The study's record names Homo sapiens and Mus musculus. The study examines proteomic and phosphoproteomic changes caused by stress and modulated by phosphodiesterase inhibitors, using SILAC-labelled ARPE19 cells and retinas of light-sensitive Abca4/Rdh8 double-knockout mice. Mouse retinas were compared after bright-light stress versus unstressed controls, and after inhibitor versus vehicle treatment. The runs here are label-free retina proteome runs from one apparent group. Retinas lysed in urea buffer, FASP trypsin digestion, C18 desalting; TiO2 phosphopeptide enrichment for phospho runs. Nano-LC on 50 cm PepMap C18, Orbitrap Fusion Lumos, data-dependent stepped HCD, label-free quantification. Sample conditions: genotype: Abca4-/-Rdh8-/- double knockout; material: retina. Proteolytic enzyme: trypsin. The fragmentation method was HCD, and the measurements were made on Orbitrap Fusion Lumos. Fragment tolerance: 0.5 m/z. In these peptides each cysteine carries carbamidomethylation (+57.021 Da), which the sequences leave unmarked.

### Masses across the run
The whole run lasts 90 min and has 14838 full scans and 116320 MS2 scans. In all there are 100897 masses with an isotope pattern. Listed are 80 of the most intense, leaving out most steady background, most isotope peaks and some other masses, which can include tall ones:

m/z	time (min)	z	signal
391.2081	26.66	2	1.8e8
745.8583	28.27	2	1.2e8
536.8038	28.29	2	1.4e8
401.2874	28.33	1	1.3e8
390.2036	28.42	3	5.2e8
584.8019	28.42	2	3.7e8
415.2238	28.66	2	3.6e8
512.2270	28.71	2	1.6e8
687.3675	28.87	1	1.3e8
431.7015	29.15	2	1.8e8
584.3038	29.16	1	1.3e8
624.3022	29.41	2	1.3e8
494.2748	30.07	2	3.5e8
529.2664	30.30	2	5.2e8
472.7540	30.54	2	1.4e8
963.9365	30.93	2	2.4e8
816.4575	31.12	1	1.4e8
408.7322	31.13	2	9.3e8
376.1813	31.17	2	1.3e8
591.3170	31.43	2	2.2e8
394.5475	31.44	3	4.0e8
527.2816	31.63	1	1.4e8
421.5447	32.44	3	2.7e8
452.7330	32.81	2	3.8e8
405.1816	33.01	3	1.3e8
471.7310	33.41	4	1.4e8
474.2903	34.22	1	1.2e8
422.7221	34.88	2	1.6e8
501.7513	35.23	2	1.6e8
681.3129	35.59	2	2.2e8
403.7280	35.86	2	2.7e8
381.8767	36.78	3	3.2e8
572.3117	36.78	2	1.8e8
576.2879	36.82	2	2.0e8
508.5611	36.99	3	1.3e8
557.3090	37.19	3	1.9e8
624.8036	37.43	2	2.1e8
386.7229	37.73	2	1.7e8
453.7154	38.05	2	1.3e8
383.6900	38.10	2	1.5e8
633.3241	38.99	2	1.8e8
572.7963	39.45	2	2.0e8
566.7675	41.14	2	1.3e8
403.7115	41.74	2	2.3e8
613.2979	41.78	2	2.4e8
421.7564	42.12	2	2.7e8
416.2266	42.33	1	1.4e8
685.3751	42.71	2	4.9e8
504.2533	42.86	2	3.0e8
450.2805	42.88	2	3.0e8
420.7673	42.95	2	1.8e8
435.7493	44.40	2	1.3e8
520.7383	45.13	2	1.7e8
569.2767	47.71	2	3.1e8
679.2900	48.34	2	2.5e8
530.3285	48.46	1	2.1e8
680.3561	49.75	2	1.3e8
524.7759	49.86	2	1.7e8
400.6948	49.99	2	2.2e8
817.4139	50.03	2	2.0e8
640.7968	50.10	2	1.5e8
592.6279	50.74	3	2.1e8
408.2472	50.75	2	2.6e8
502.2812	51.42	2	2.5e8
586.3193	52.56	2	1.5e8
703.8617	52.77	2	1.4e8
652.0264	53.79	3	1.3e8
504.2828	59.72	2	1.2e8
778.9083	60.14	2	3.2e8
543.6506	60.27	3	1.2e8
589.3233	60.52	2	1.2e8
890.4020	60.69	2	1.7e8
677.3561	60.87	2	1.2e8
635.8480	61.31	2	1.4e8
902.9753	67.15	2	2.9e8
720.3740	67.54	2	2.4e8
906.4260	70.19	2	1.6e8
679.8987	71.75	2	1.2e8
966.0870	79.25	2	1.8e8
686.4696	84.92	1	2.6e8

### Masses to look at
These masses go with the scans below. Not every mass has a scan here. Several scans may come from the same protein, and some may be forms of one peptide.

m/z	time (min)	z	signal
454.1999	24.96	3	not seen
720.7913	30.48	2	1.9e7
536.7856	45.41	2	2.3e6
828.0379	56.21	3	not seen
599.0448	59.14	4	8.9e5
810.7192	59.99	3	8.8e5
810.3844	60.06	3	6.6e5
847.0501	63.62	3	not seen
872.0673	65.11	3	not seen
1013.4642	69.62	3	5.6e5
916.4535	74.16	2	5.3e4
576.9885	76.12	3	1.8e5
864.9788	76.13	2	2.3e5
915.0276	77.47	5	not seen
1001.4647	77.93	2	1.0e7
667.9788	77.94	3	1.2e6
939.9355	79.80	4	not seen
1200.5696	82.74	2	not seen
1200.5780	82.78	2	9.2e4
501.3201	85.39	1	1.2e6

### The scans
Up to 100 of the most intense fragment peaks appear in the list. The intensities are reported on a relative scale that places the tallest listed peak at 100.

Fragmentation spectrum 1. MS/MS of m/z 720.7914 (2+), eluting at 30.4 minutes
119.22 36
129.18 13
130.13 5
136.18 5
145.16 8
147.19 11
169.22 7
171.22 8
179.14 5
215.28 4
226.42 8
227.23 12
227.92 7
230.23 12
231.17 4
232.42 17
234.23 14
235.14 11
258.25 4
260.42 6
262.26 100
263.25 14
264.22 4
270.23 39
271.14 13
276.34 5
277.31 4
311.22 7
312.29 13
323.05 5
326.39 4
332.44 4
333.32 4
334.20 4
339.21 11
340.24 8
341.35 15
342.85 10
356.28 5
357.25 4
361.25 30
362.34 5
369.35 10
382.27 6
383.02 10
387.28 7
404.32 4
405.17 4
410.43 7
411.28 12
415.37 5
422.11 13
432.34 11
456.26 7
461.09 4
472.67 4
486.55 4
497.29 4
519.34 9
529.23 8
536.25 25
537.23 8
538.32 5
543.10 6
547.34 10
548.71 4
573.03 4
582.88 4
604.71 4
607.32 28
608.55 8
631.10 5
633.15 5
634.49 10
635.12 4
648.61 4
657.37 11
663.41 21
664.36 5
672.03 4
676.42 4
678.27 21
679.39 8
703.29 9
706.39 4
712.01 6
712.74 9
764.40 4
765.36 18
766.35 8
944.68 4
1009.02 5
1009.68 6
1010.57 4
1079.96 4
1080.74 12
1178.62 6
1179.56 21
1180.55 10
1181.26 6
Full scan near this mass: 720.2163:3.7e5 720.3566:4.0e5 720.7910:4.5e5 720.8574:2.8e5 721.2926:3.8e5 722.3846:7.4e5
Shortlist:
1. TCVADESAANCDK	near certain
Fragment matches: 262.26 y2, 361.25 b3, 607.32 y5, 536.25 y4, 678.27 y6, 1179.56 y11 or b11, 765.36 y7, 234.23 a2, 129.18 y1-H2O, 422.11 y3, 432.34 b4, 147.19 y1, 547.34 b5, 519.34 a5, 766.35 y7+i, 529.23 b5-H2O, 537.23 y4+i, 679.39 y6+i, 362.34 b3+i, 676.42 b6

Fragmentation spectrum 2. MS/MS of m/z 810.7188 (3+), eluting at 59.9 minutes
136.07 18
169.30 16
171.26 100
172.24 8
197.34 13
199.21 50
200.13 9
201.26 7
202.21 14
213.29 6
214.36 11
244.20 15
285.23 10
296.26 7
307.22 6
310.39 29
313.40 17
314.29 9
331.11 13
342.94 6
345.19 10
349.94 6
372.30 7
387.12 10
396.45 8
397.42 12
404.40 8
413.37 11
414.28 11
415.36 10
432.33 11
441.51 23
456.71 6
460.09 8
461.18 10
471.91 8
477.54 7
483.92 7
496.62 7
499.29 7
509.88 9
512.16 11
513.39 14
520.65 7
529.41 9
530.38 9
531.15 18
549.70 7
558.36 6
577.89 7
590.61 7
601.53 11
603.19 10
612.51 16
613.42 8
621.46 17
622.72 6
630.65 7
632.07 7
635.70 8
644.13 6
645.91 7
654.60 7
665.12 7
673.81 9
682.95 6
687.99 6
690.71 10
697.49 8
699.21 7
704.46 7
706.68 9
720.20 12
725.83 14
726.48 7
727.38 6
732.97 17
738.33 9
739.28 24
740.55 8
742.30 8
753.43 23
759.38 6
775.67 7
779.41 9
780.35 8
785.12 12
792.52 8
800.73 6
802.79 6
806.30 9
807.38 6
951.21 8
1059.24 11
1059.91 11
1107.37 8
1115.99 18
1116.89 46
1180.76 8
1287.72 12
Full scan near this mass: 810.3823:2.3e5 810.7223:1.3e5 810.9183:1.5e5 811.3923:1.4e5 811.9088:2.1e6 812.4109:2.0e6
Shortlist:
1. VVNSETPVVVDFHAQWCGPCK via the M+1 peak	likely
2. VVNSETPVVVDFHAQ(+0.98)WCGPCK	long shot
Fragment matches (best match): 171.26 a2, 199.21 b2, 621.46 y5, 313.40 b3, 612.51 b6-H2O, 1059.24 y18²⁺, 461.18 y4, 285.23 a3, 529.41 b5, 706.68 y18³⁺, 951.21 y16²⁺, 404.40 y3, 645.91 y10²⁺, 296.26 b3-NH3, 630.65 b6, 307.22 y2, 644.13 b12²⁺

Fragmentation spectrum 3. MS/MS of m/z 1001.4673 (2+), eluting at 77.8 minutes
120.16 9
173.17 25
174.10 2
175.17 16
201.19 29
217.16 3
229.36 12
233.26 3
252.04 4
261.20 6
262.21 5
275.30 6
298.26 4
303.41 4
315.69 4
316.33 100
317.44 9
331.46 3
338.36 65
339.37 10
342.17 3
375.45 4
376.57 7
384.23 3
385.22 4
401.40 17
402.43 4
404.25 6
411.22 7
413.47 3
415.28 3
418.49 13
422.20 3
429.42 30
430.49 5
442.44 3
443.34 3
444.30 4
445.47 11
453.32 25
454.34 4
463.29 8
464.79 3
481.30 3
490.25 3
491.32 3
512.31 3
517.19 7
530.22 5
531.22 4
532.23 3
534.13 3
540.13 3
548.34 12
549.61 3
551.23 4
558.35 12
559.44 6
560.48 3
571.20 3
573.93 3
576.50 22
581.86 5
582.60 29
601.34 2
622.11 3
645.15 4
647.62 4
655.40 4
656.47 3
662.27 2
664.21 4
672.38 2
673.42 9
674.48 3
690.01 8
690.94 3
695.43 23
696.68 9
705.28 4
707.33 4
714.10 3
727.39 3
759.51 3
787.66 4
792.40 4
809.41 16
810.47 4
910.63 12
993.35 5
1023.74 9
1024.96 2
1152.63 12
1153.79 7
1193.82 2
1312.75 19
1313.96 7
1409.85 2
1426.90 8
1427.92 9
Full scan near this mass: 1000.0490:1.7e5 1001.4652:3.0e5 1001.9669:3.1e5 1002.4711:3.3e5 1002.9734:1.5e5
Shortlist:
1. SLDLFNCEITNLEDYR	near certain
Fragment matches: 316.33 b3, 338.36 y2, 429.42 b4, 582.60 y4, 201.19 b2, 453.32 y3, 173.17 a2, 695.43 y5, 576.50 b5, 1312.75 y10, 401.40 a4, 809.41 y6, 175.17 y1, 910.63 y7, 558.35 b5-H2O, 548.34 a5, 1152.63 y9, 673.42 b6-NH3, 1023.74 y8, 1427.92 y11+i, 120.16 imm. F, 1426.90 y11, 1153.79 y9+i, 430.49 b4+i, 454.34 y3+i, 810.47 y6+i, 298.26 b3-H2O, 674.48 b6-NH3+i, 672.38 b6-H2O, 1193.82 b10, 1409.85 y11-NH3

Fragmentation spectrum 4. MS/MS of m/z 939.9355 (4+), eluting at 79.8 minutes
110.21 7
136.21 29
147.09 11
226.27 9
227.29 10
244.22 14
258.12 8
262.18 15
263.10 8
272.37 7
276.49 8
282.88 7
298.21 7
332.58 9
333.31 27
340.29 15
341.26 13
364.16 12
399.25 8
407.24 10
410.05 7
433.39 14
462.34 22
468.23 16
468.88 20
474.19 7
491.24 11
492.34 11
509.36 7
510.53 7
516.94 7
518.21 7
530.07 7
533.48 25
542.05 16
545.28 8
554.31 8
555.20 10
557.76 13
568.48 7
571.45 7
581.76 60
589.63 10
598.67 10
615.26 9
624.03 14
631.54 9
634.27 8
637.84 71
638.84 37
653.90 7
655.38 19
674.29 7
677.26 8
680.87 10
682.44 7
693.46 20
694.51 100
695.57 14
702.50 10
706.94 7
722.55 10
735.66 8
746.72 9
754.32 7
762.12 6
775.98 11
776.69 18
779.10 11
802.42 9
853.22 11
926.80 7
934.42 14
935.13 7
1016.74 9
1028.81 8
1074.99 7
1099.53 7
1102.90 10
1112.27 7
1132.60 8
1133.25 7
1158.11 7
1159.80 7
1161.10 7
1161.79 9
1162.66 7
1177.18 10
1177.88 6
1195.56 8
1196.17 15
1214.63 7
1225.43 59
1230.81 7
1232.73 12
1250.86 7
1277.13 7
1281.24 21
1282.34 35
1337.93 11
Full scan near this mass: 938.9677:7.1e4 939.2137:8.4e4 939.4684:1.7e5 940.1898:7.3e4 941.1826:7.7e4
Shortlist:
1. RHPYFYAPELLYYAEQYNEILTQCCAEADK via the M+1 peak	likely
Fragment matches: 694.51 b11²⁺, 637.84 b10²⁺, 581.76 b9²⁺, 136.21 imm. Y, 333.31 y3, 533.48 y5, 462.34 y4, 1281.24 b20²⁺, 693.46 y6, 542.05 y9²⁺, 262.18 y2, 244.22 y2-H2O, 775.98 b12²⁺, 853.22 y7, 1337.93 b21²⁺, 147.09 y1, 1161.79 b9, 554.31 b4, 1195.56 y10, 1162.66 b9+i, 110.21 imm. H, 516.94 b8²⁺

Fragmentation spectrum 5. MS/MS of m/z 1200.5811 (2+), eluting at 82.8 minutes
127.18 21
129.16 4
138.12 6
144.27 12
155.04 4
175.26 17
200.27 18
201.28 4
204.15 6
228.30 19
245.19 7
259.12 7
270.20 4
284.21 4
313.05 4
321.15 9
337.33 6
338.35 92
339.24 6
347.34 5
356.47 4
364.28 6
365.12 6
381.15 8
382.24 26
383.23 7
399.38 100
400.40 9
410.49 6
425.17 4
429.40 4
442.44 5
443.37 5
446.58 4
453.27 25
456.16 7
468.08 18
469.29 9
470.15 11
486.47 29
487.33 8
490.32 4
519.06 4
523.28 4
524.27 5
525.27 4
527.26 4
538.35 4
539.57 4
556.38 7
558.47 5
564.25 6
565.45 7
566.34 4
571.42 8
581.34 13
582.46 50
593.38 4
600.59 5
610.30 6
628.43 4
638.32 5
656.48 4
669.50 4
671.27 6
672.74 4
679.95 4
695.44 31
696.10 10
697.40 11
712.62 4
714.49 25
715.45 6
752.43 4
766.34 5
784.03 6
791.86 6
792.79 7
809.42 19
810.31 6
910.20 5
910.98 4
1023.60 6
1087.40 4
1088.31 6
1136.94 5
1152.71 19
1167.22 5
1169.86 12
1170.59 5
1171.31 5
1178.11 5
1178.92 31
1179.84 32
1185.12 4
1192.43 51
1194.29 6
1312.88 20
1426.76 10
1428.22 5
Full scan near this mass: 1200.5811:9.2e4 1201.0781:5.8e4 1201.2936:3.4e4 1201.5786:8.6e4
Shortlist: unidentified

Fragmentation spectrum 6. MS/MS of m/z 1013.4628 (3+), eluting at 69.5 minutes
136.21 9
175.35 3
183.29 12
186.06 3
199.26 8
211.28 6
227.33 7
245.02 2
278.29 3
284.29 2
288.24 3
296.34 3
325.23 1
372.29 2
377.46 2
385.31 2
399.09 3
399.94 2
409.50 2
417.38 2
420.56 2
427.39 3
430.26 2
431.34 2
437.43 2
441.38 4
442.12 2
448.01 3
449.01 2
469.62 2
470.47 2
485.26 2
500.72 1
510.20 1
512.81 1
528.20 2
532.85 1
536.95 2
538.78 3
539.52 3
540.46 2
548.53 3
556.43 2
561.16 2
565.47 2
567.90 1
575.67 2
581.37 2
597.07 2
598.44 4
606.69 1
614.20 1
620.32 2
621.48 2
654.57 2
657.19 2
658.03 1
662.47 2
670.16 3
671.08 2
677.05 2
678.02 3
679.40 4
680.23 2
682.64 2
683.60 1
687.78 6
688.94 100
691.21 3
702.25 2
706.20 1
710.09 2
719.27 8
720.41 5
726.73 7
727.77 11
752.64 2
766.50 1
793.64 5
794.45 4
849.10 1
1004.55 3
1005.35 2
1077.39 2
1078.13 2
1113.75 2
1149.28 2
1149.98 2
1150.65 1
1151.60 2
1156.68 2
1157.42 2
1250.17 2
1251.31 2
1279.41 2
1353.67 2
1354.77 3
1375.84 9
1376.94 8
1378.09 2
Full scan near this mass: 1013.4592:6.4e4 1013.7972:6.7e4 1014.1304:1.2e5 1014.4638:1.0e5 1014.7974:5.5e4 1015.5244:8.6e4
Shortlist:
1. LLNQEEGEYYNVPIPEGDEEGN(+0.98)MELR	likely
Fragment matches: 688.94 y12²⁺, 727.77 b6, 1375.84 b24²⁺, 136.21 imm. Y, 199.26 a2, 227.33 b2, 598.44 b5, 548.53 y4, 175.35 y1, 288.24 y2

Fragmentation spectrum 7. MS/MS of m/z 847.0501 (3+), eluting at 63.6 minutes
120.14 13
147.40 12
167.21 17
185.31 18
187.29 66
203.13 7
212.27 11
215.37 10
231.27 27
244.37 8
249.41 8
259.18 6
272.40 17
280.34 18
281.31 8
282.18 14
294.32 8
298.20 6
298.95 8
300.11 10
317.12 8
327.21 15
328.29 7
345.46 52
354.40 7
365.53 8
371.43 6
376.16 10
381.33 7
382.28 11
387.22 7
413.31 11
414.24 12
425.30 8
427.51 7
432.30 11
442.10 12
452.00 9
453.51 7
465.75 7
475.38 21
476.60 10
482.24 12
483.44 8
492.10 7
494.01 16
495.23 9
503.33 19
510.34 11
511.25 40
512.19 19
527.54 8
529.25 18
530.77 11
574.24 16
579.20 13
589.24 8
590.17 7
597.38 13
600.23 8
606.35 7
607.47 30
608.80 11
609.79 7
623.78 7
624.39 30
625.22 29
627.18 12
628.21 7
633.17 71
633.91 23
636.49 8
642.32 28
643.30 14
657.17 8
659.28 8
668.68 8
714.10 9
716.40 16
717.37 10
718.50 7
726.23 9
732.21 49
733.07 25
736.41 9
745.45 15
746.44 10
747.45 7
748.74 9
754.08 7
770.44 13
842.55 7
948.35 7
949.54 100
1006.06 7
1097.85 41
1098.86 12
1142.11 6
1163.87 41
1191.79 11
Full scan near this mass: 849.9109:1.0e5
Shortlist:
1. DDNPSLPPFERPEAEAMCTSFK via the M+1 peak	toss-up
Fragment matches: 633.17 y16³⁺, 732.21 y19³⁺, 1097.85 y19²⁺, 511.25 b5-H2O, 624.39 b6-H2O or y5-H2O, 642.32 y5 or b6, 529.25 b5, 120.14 imm. F, 414.24 a4, 482.24 y4, 714.10 y12²⁺, 294.32 y2, 317.12 a3, 203.13 a2, 387.22 y6²⁺, 381.33 y3

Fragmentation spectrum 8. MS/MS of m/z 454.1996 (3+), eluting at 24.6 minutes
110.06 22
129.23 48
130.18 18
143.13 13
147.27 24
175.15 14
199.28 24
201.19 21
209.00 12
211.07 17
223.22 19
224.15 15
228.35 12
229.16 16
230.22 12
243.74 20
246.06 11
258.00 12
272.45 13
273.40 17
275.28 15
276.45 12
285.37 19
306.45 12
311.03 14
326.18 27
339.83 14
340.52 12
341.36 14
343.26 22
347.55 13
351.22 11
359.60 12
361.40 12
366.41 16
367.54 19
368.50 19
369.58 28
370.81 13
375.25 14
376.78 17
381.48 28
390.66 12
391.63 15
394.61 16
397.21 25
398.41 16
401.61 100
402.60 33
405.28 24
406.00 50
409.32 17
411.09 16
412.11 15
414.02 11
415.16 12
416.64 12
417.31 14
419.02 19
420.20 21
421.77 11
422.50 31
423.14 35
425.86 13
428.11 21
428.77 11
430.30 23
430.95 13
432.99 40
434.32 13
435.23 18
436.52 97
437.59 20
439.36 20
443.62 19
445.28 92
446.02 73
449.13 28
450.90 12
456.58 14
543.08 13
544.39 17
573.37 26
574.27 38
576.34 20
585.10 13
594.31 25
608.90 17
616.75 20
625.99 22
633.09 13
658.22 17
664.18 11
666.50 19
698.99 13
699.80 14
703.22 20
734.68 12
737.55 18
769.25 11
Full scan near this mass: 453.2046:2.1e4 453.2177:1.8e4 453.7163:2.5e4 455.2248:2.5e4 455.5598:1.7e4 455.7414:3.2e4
Shortlist:
1. DGVEDGGSAEPAEK	very likely
Fragment matches: 129.23 y1-H2O, 423.14 y9²⁺, 573.37 y5 or b6, 147.27 y1, 366.41 y7²⁺

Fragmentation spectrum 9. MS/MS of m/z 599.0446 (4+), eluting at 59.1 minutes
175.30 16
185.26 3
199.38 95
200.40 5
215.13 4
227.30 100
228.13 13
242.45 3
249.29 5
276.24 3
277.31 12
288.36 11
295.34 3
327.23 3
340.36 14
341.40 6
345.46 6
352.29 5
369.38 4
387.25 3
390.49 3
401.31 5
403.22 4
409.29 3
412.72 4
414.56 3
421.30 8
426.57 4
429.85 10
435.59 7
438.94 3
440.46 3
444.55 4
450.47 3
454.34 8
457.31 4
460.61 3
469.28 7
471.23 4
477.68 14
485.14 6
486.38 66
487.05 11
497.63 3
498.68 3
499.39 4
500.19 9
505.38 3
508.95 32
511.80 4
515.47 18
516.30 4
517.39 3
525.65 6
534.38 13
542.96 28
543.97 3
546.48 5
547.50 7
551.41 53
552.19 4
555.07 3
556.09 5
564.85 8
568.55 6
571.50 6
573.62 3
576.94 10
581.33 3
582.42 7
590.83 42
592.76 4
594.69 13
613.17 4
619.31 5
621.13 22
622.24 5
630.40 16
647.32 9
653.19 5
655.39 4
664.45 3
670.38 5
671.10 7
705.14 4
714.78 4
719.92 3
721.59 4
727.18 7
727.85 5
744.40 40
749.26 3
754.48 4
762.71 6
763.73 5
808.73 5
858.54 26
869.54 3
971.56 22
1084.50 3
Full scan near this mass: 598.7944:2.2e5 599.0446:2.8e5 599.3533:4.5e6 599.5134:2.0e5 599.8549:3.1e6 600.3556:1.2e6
Shortlist:
1. TLHWDTDPSVLQLHSDSDLGR via the M+1 peak	very likely
Fragment matches: 508.95 y14³⁺, 621.13 y11²⁺, 175.30 y1, 594.69 parent-H2O⁴⁺, 576.94 b10²⁺, 500.19 y9²⁺, 653.19 b5, 352.29 b3, 749.26 y7

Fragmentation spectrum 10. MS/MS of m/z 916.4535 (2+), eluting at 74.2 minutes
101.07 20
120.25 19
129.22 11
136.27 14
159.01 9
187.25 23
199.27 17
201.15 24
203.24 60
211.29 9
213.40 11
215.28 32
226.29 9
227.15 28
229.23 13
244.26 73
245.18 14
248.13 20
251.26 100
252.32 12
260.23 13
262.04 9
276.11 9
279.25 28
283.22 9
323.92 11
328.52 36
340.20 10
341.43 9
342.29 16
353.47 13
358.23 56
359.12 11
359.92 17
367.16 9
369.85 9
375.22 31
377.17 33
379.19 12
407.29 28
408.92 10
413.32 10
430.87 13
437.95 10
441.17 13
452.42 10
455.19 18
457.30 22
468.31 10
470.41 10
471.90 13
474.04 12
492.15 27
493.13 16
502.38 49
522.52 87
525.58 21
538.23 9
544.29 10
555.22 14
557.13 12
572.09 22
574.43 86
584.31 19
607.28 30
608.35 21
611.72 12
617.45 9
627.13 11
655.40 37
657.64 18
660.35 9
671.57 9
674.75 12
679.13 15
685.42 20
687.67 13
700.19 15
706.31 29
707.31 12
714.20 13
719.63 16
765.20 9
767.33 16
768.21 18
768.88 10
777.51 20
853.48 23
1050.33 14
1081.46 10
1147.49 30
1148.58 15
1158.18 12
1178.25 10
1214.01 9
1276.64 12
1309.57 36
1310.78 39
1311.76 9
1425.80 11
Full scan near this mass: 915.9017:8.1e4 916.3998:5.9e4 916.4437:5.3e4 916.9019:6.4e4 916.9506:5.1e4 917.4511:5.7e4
Shortlist:
1. DVLLDEPPQGLYDAMR	near certain
Fragment matches: 574.43 y10²⁺, 655.40 y5, 328.52 b3, 377.17 y3, 215.28 b2, 1147.49 y10, 492.15 y4, 187.25 a2, 685.42 b6, 768.21 y6, 1148.58 y10+i, 136.27 imm. Y, 441.17 b4, 1276.64 y11, 413.32 a4, 538.23 b5-H2O

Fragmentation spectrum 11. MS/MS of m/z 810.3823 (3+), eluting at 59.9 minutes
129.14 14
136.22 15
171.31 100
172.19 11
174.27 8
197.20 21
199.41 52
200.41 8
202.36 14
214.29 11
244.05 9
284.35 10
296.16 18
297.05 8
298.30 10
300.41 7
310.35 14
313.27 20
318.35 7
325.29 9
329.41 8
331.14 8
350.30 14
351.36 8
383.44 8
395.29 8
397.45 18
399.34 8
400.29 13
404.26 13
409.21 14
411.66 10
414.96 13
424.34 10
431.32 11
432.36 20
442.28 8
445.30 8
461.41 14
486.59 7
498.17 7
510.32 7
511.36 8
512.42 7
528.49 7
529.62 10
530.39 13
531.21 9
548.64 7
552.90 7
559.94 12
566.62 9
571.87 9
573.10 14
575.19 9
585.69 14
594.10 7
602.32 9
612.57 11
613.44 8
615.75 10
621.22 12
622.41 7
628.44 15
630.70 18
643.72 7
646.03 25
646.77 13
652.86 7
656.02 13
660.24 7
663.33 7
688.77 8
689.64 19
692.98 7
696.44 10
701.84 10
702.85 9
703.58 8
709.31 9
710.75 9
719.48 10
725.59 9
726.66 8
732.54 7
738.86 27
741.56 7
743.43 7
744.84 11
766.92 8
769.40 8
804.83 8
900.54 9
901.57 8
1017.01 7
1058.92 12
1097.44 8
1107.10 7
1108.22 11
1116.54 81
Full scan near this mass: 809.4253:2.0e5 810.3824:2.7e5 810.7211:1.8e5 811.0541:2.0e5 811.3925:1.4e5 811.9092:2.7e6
Shortlist:
1. VVNSETPVVVDFHAQWCGPCK	near certain
Fragment matches: 171.31 a2, 199.41 b2, 646.03 y10²⁺, 313.27 b3, 461.41 y4, 404.26 y3, 400.29 b4, 621.22 y5, 900.54 y15²⁺, 511.36 b5-H2O, 804.83 parent-H2O³⁺, 383.44 b4-NH3

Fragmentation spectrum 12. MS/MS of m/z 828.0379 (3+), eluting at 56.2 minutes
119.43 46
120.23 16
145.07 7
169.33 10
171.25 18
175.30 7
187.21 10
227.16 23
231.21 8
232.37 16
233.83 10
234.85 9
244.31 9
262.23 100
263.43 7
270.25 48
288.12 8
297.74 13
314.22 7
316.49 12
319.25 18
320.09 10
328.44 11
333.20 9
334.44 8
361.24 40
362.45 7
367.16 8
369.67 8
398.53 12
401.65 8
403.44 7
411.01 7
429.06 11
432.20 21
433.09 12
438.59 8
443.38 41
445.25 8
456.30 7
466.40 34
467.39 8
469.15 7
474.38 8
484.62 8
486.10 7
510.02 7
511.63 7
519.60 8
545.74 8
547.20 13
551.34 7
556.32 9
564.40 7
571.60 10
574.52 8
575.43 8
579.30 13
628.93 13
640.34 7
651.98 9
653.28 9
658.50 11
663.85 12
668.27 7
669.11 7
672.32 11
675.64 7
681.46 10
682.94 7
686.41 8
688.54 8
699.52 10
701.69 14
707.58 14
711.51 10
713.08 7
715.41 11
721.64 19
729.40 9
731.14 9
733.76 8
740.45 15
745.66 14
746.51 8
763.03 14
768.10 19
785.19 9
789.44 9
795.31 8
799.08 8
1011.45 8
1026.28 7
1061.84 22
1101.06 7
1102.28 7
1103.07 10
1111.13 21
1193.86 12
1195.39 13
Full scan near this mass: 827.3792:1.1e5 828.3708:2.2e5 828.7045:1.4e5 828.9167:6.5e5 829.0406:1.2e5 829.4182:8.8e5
Against scan 1, this peptide measures about 1041.52 Da heavier. Shared peaks include scan 1's b3, b4, b5 and y2.
Shortlist:
1. TCVADESAANCDK(+43.01)SLHTLFGDK	likely
Fragment matches: 262.23 y2, 361.24 b3, 466.40 y4, 1061.84 y19²⁺, 432.20 b4, 1111.13 y20²⁺ or b20²⁺, 768.10 b14-H2O²⁺, 319.25 y3, 579.30 y5, 547.20 b5, 233.83 y4²⁺, 789.44 y13²⁺, 333.20 a3, 467.39 y4+i, 1026.28 y18²⁺

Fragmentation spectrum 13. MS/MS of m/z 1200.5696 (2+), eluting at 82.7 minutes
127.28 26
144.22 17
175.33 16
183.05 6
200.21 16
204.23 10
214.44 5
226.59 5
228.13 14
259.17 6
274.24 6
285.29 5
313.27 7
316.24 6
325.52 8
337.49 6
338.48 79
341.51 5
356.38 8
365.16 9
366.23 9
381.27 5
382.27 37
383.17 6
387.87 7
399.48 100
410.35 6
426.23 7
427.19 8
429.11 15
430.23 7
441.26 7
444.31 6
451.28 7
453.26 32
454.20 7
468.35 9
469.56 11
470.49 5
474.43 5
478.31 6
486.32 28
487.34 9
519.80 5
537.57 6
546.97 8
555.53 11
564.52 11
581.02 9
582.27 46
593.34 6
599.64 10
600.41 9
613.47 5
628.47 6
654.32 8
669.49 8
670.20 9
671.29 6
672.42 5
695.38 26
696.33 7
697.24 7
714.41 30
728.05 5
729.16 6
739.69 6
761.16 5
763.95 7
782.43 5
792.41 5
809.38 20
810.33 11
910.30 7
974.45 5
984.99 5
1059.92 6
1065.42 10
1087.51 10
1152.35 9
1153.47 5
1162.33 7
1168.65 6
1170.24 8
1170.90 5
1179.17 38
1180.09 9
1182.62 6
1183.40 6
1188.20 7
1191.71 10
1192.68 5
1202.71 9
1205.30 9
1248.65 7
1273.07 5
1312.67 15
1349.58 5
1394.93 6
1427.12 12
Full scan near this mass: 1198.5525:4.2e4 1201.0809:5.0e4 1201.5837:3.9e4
Compared with scan 3, this peptide measures about 398.20 Da heavier. Recurring here: that scan's y1, y3, y4, y5, y6 and y10. Shifted by that mass: scan 3's b3 to 714.41 (b6 here).
Shortlist:
1. NLK(+43.01)SLDLFNCEITNLEDYR	very likely
Fragment matches: 399.48 b3, 582.27 y4, 382.27 b3-NH3, 453.26 y3, 714.41 b6, 486.32 b4, 695.38 y5, 809.38 y6, 200.21 a2, 175.33 y1, 1312.67 y10, 228.13 b2, 810.33 y6+i, 1191.71 parent-H2O²⁺, 487.34 b4+i, 468.35 b4-H2O, 1248.65 b10, 454.20 y3+i, 383.17 b3-NH3+i, 792.41 y6-NH3, 381.27 b3-H2O

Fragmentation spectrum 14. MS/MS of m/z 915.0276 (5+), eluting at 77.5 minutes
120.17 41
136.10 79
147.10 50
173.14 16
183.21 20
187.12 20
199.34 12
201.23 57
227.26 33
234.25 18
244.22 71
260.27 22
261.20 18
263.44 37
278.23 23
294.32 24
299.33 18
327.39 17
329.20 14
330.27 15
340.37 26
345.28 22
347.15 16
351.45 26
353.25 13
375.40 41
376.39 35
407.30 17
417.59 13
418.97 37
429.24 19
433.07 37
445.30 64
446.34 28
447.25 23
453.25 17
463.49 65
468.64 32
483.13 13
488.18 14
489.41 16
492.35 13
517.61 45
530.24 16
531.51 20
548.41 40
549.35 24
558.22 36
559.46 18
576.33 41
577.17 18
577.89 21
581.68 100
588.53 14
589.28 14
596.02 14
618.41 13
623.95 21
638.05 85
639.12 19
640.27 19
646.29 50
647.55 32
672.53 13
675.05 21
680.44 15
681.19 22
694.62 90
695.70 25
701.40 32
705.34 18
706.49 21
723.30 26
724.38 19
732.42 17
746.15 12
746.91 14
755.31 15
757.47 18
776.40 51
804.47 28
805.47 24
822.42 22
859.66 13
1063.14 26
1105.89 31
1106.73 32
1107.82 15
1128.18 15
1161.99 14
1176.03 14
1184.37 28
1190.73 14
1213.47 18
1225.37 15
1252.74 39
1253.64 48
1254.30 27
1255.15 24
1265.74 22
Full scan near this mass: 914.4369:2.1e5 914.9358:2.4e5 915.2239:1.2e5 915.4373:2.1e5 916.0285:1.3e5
Shortlist:
1. RHPYFYAPELLYYAEQYNEILTQCCAEADKESCLTPK	near certain
Fragment matches: 694.62 b11²⁺, 638.05 b10²⁺, 136.10 imm. Y, 244.22 y2, 147.10 y1, 120.17 imm. F, 433.07 b6²⁺, 701.40 b5, 1184.37 y20²⁺, 351.45 b5²⁺, 294.32 b2, 1265.74 y21²⁺, 345.28 y3, 675.05 y12²⁺, 705.34 y6, 618.41 y5, 353.25 y6²⁺

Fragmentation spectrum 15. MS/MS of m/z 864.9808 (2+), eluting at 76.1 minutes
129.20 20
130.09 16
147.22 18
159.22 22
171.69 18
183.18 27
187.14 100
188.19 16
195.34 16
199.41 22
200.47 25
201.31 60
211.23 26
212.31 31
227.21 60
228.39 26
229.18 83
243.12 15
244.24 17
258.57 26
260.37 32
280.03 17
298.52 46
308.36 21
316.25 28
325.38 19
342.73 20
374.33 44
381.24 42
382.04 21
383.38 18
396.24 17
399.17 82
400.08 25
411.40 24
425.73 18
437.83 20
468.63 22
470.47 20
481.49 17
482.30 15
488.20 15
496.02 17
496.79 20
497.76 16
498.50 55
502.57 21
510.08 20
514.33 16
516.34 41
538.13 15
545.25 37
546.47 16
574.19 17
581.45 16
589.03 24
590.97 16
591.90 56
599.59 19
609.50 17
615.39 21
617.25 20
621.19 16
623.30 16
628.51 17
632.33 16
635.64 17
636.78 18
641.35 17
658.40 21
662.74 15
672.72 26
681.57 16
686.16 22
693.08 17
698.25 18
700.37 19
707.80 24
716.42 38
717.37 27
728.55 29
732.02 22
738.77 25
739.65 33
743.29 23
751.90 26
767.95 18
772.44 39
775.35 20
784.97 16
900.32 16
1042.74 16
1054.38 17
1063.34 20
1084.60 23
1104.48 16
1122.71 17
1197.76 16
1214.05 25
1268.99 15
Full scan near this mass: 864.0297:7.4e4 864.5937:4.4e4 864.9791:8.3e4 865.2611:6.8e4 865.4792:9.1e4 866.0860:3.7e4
Shortlist:
1. DLSTVEALQNLK(+43.01)NLK	very likely
Fragment matches: 229.18 b2, 399.17 b4-H2O, 201.31 a2, 374.33 y3, 516.34 b5, 772.44 y6, 716.42 b7, 545.25 y4, 260.37 y2, 316.25 b3, 211.23 b2-H2O, 400.08 b4-H2O+i, 1084.60 y9, 658.40 y5, 129.20 y1-H2O, 147.22 y1

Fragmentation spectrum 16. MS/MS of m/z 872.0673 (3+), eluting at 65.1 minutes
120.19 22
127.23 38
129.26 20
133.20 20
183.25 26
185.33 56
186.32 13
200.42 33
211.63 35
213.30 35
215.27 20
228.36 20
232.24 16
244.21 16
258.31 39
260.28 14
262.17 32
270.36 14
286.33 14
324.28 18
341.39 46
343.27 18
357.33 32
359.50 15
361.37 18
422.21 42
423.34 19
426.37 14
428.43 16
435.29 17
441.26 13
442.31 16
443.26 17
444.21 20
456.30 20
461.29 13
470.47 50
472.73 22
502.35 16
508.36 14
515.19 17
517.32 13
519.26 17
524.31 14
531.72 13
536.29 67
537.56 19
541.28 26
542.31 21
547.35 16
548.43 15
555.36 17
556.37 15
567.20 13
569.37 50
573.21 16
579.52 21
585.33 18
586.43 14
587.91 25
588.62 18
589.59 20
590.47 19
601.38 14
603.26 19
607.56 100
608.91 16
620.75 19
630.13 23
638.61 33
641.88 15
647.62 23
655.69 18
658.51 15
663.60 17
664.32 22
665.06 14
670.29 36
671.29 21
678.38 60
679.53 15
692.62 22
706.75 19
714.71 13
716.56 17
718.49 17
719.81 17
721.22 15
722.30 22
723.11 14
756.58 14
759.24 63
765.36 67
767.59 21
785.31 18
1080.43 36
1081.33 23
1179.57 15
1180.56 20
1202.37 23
Compared with scan 1, this peptide measures about 1173.61 Da heavier. Shared peaks include that scan's y2, y3, y4, y6 and y7.
Shortlist:
1. LVQEVTDFAK(+43.01)TCVADESAANCDK	very likely
Fragment matches: 536.29 y4, 765.36 y7, 678.38 y6, 185.33 a2, 569.37 b5, 341.39 b3, 422.21 y3, 670.29 y12²⁺, 1080.43 y10, 211.63 y3²⁺, 213.30 b2, 638.61 b11²⁺, 262.17 y2, 587.91 b10²⁺, 1081.33 y10+i, 120.19 imm. F, 324.28 b3-NH3, 519.26 y4-NH3, 718.49 b12²⁺, 442.31 a4, 244.21 y2-H2O, 1179.57 y11, 679.53 y6+i

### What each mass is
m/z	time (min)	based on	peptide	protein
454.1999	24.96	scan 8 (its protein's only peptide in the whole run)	DGVEDGGSAEPAEK	Spag1 (rests on one peptide)
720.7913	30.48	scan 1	TCVADESAANCDK	Alb
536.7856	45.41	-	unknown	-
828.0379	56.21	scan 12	TCVADESAANCDK(+43.01)SLHTLFGDK (uncertain)	Alb, if the peptide is right
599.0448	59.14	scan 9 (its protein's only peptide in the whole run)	TLHWDTDPSVLQLHSDSDLGR via the M+1 peak	Dync1i2 (rests on one peptide)
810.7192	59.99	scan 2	VVNSETPVVVDFHAQWCGPCK via the M+1 peak (modification uncertain)	Txn2
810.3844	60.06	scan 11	VVNSETPVVVDFHAQWCGPCK	Txn2
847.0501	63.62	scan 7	DDNPSLPPFERPEAEAMCTSFK via the M+1 peak (uncertain)	Alb, if the peptide is right
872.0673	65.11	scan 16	LVQEVTDFAK(+43.01)TCVADESAANCDK	Alb
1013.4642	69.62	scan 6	LLNQEEGEYYNVPIPEGDEEGN(+0.98)MELR (uncertain)	a variant or close relative of Prkca, if the peptide is right
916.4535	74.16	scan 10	DVLLDEPPQGLYDAMR	Slc18a3
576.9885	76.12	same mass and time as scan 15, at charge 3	DLSTVEALQNLK(+43.01)NLK	Anp32e
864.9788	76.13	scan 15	DLSTVEALQNLK(+43.01)NLK	Anp32e
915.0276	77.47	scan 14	RHPYFYAPELLYYAEQYNEILTQCCAEADKESCLTPK	Alb
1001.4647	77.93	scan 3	SLDLFNCEITNLEDYR	Anp32e
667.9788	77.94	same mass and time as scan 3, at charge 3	SLDLFNCEITNLEDYR	Anp32e
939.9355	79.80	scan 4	RHPYFYAPELLYYAEQYNEILTQCCAEADK via the M+1 peak (uncertain)	Alb, if the peptide is right
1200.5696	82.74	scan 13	NLK(+43.01)SLDLFNCEITNLEDYR	Anp32e
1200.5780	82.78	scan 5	unknown	-
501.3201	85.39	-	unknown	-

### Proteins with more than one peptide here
- Scans 1, 14 and 16: 3 peptides of Albumin (Alb, P07724). These scans cover residues 66-88 and 169-205 of its 608 residues. Scans 4, 7 and 12 may belong here too.
- Scans 3, 13 and 15: 3 peptides of Acidic leucine-rich nuclear phosphoprotein 32 family member E (Anp32e, P97822). These scans cover residues 102-132 of its 260 residues.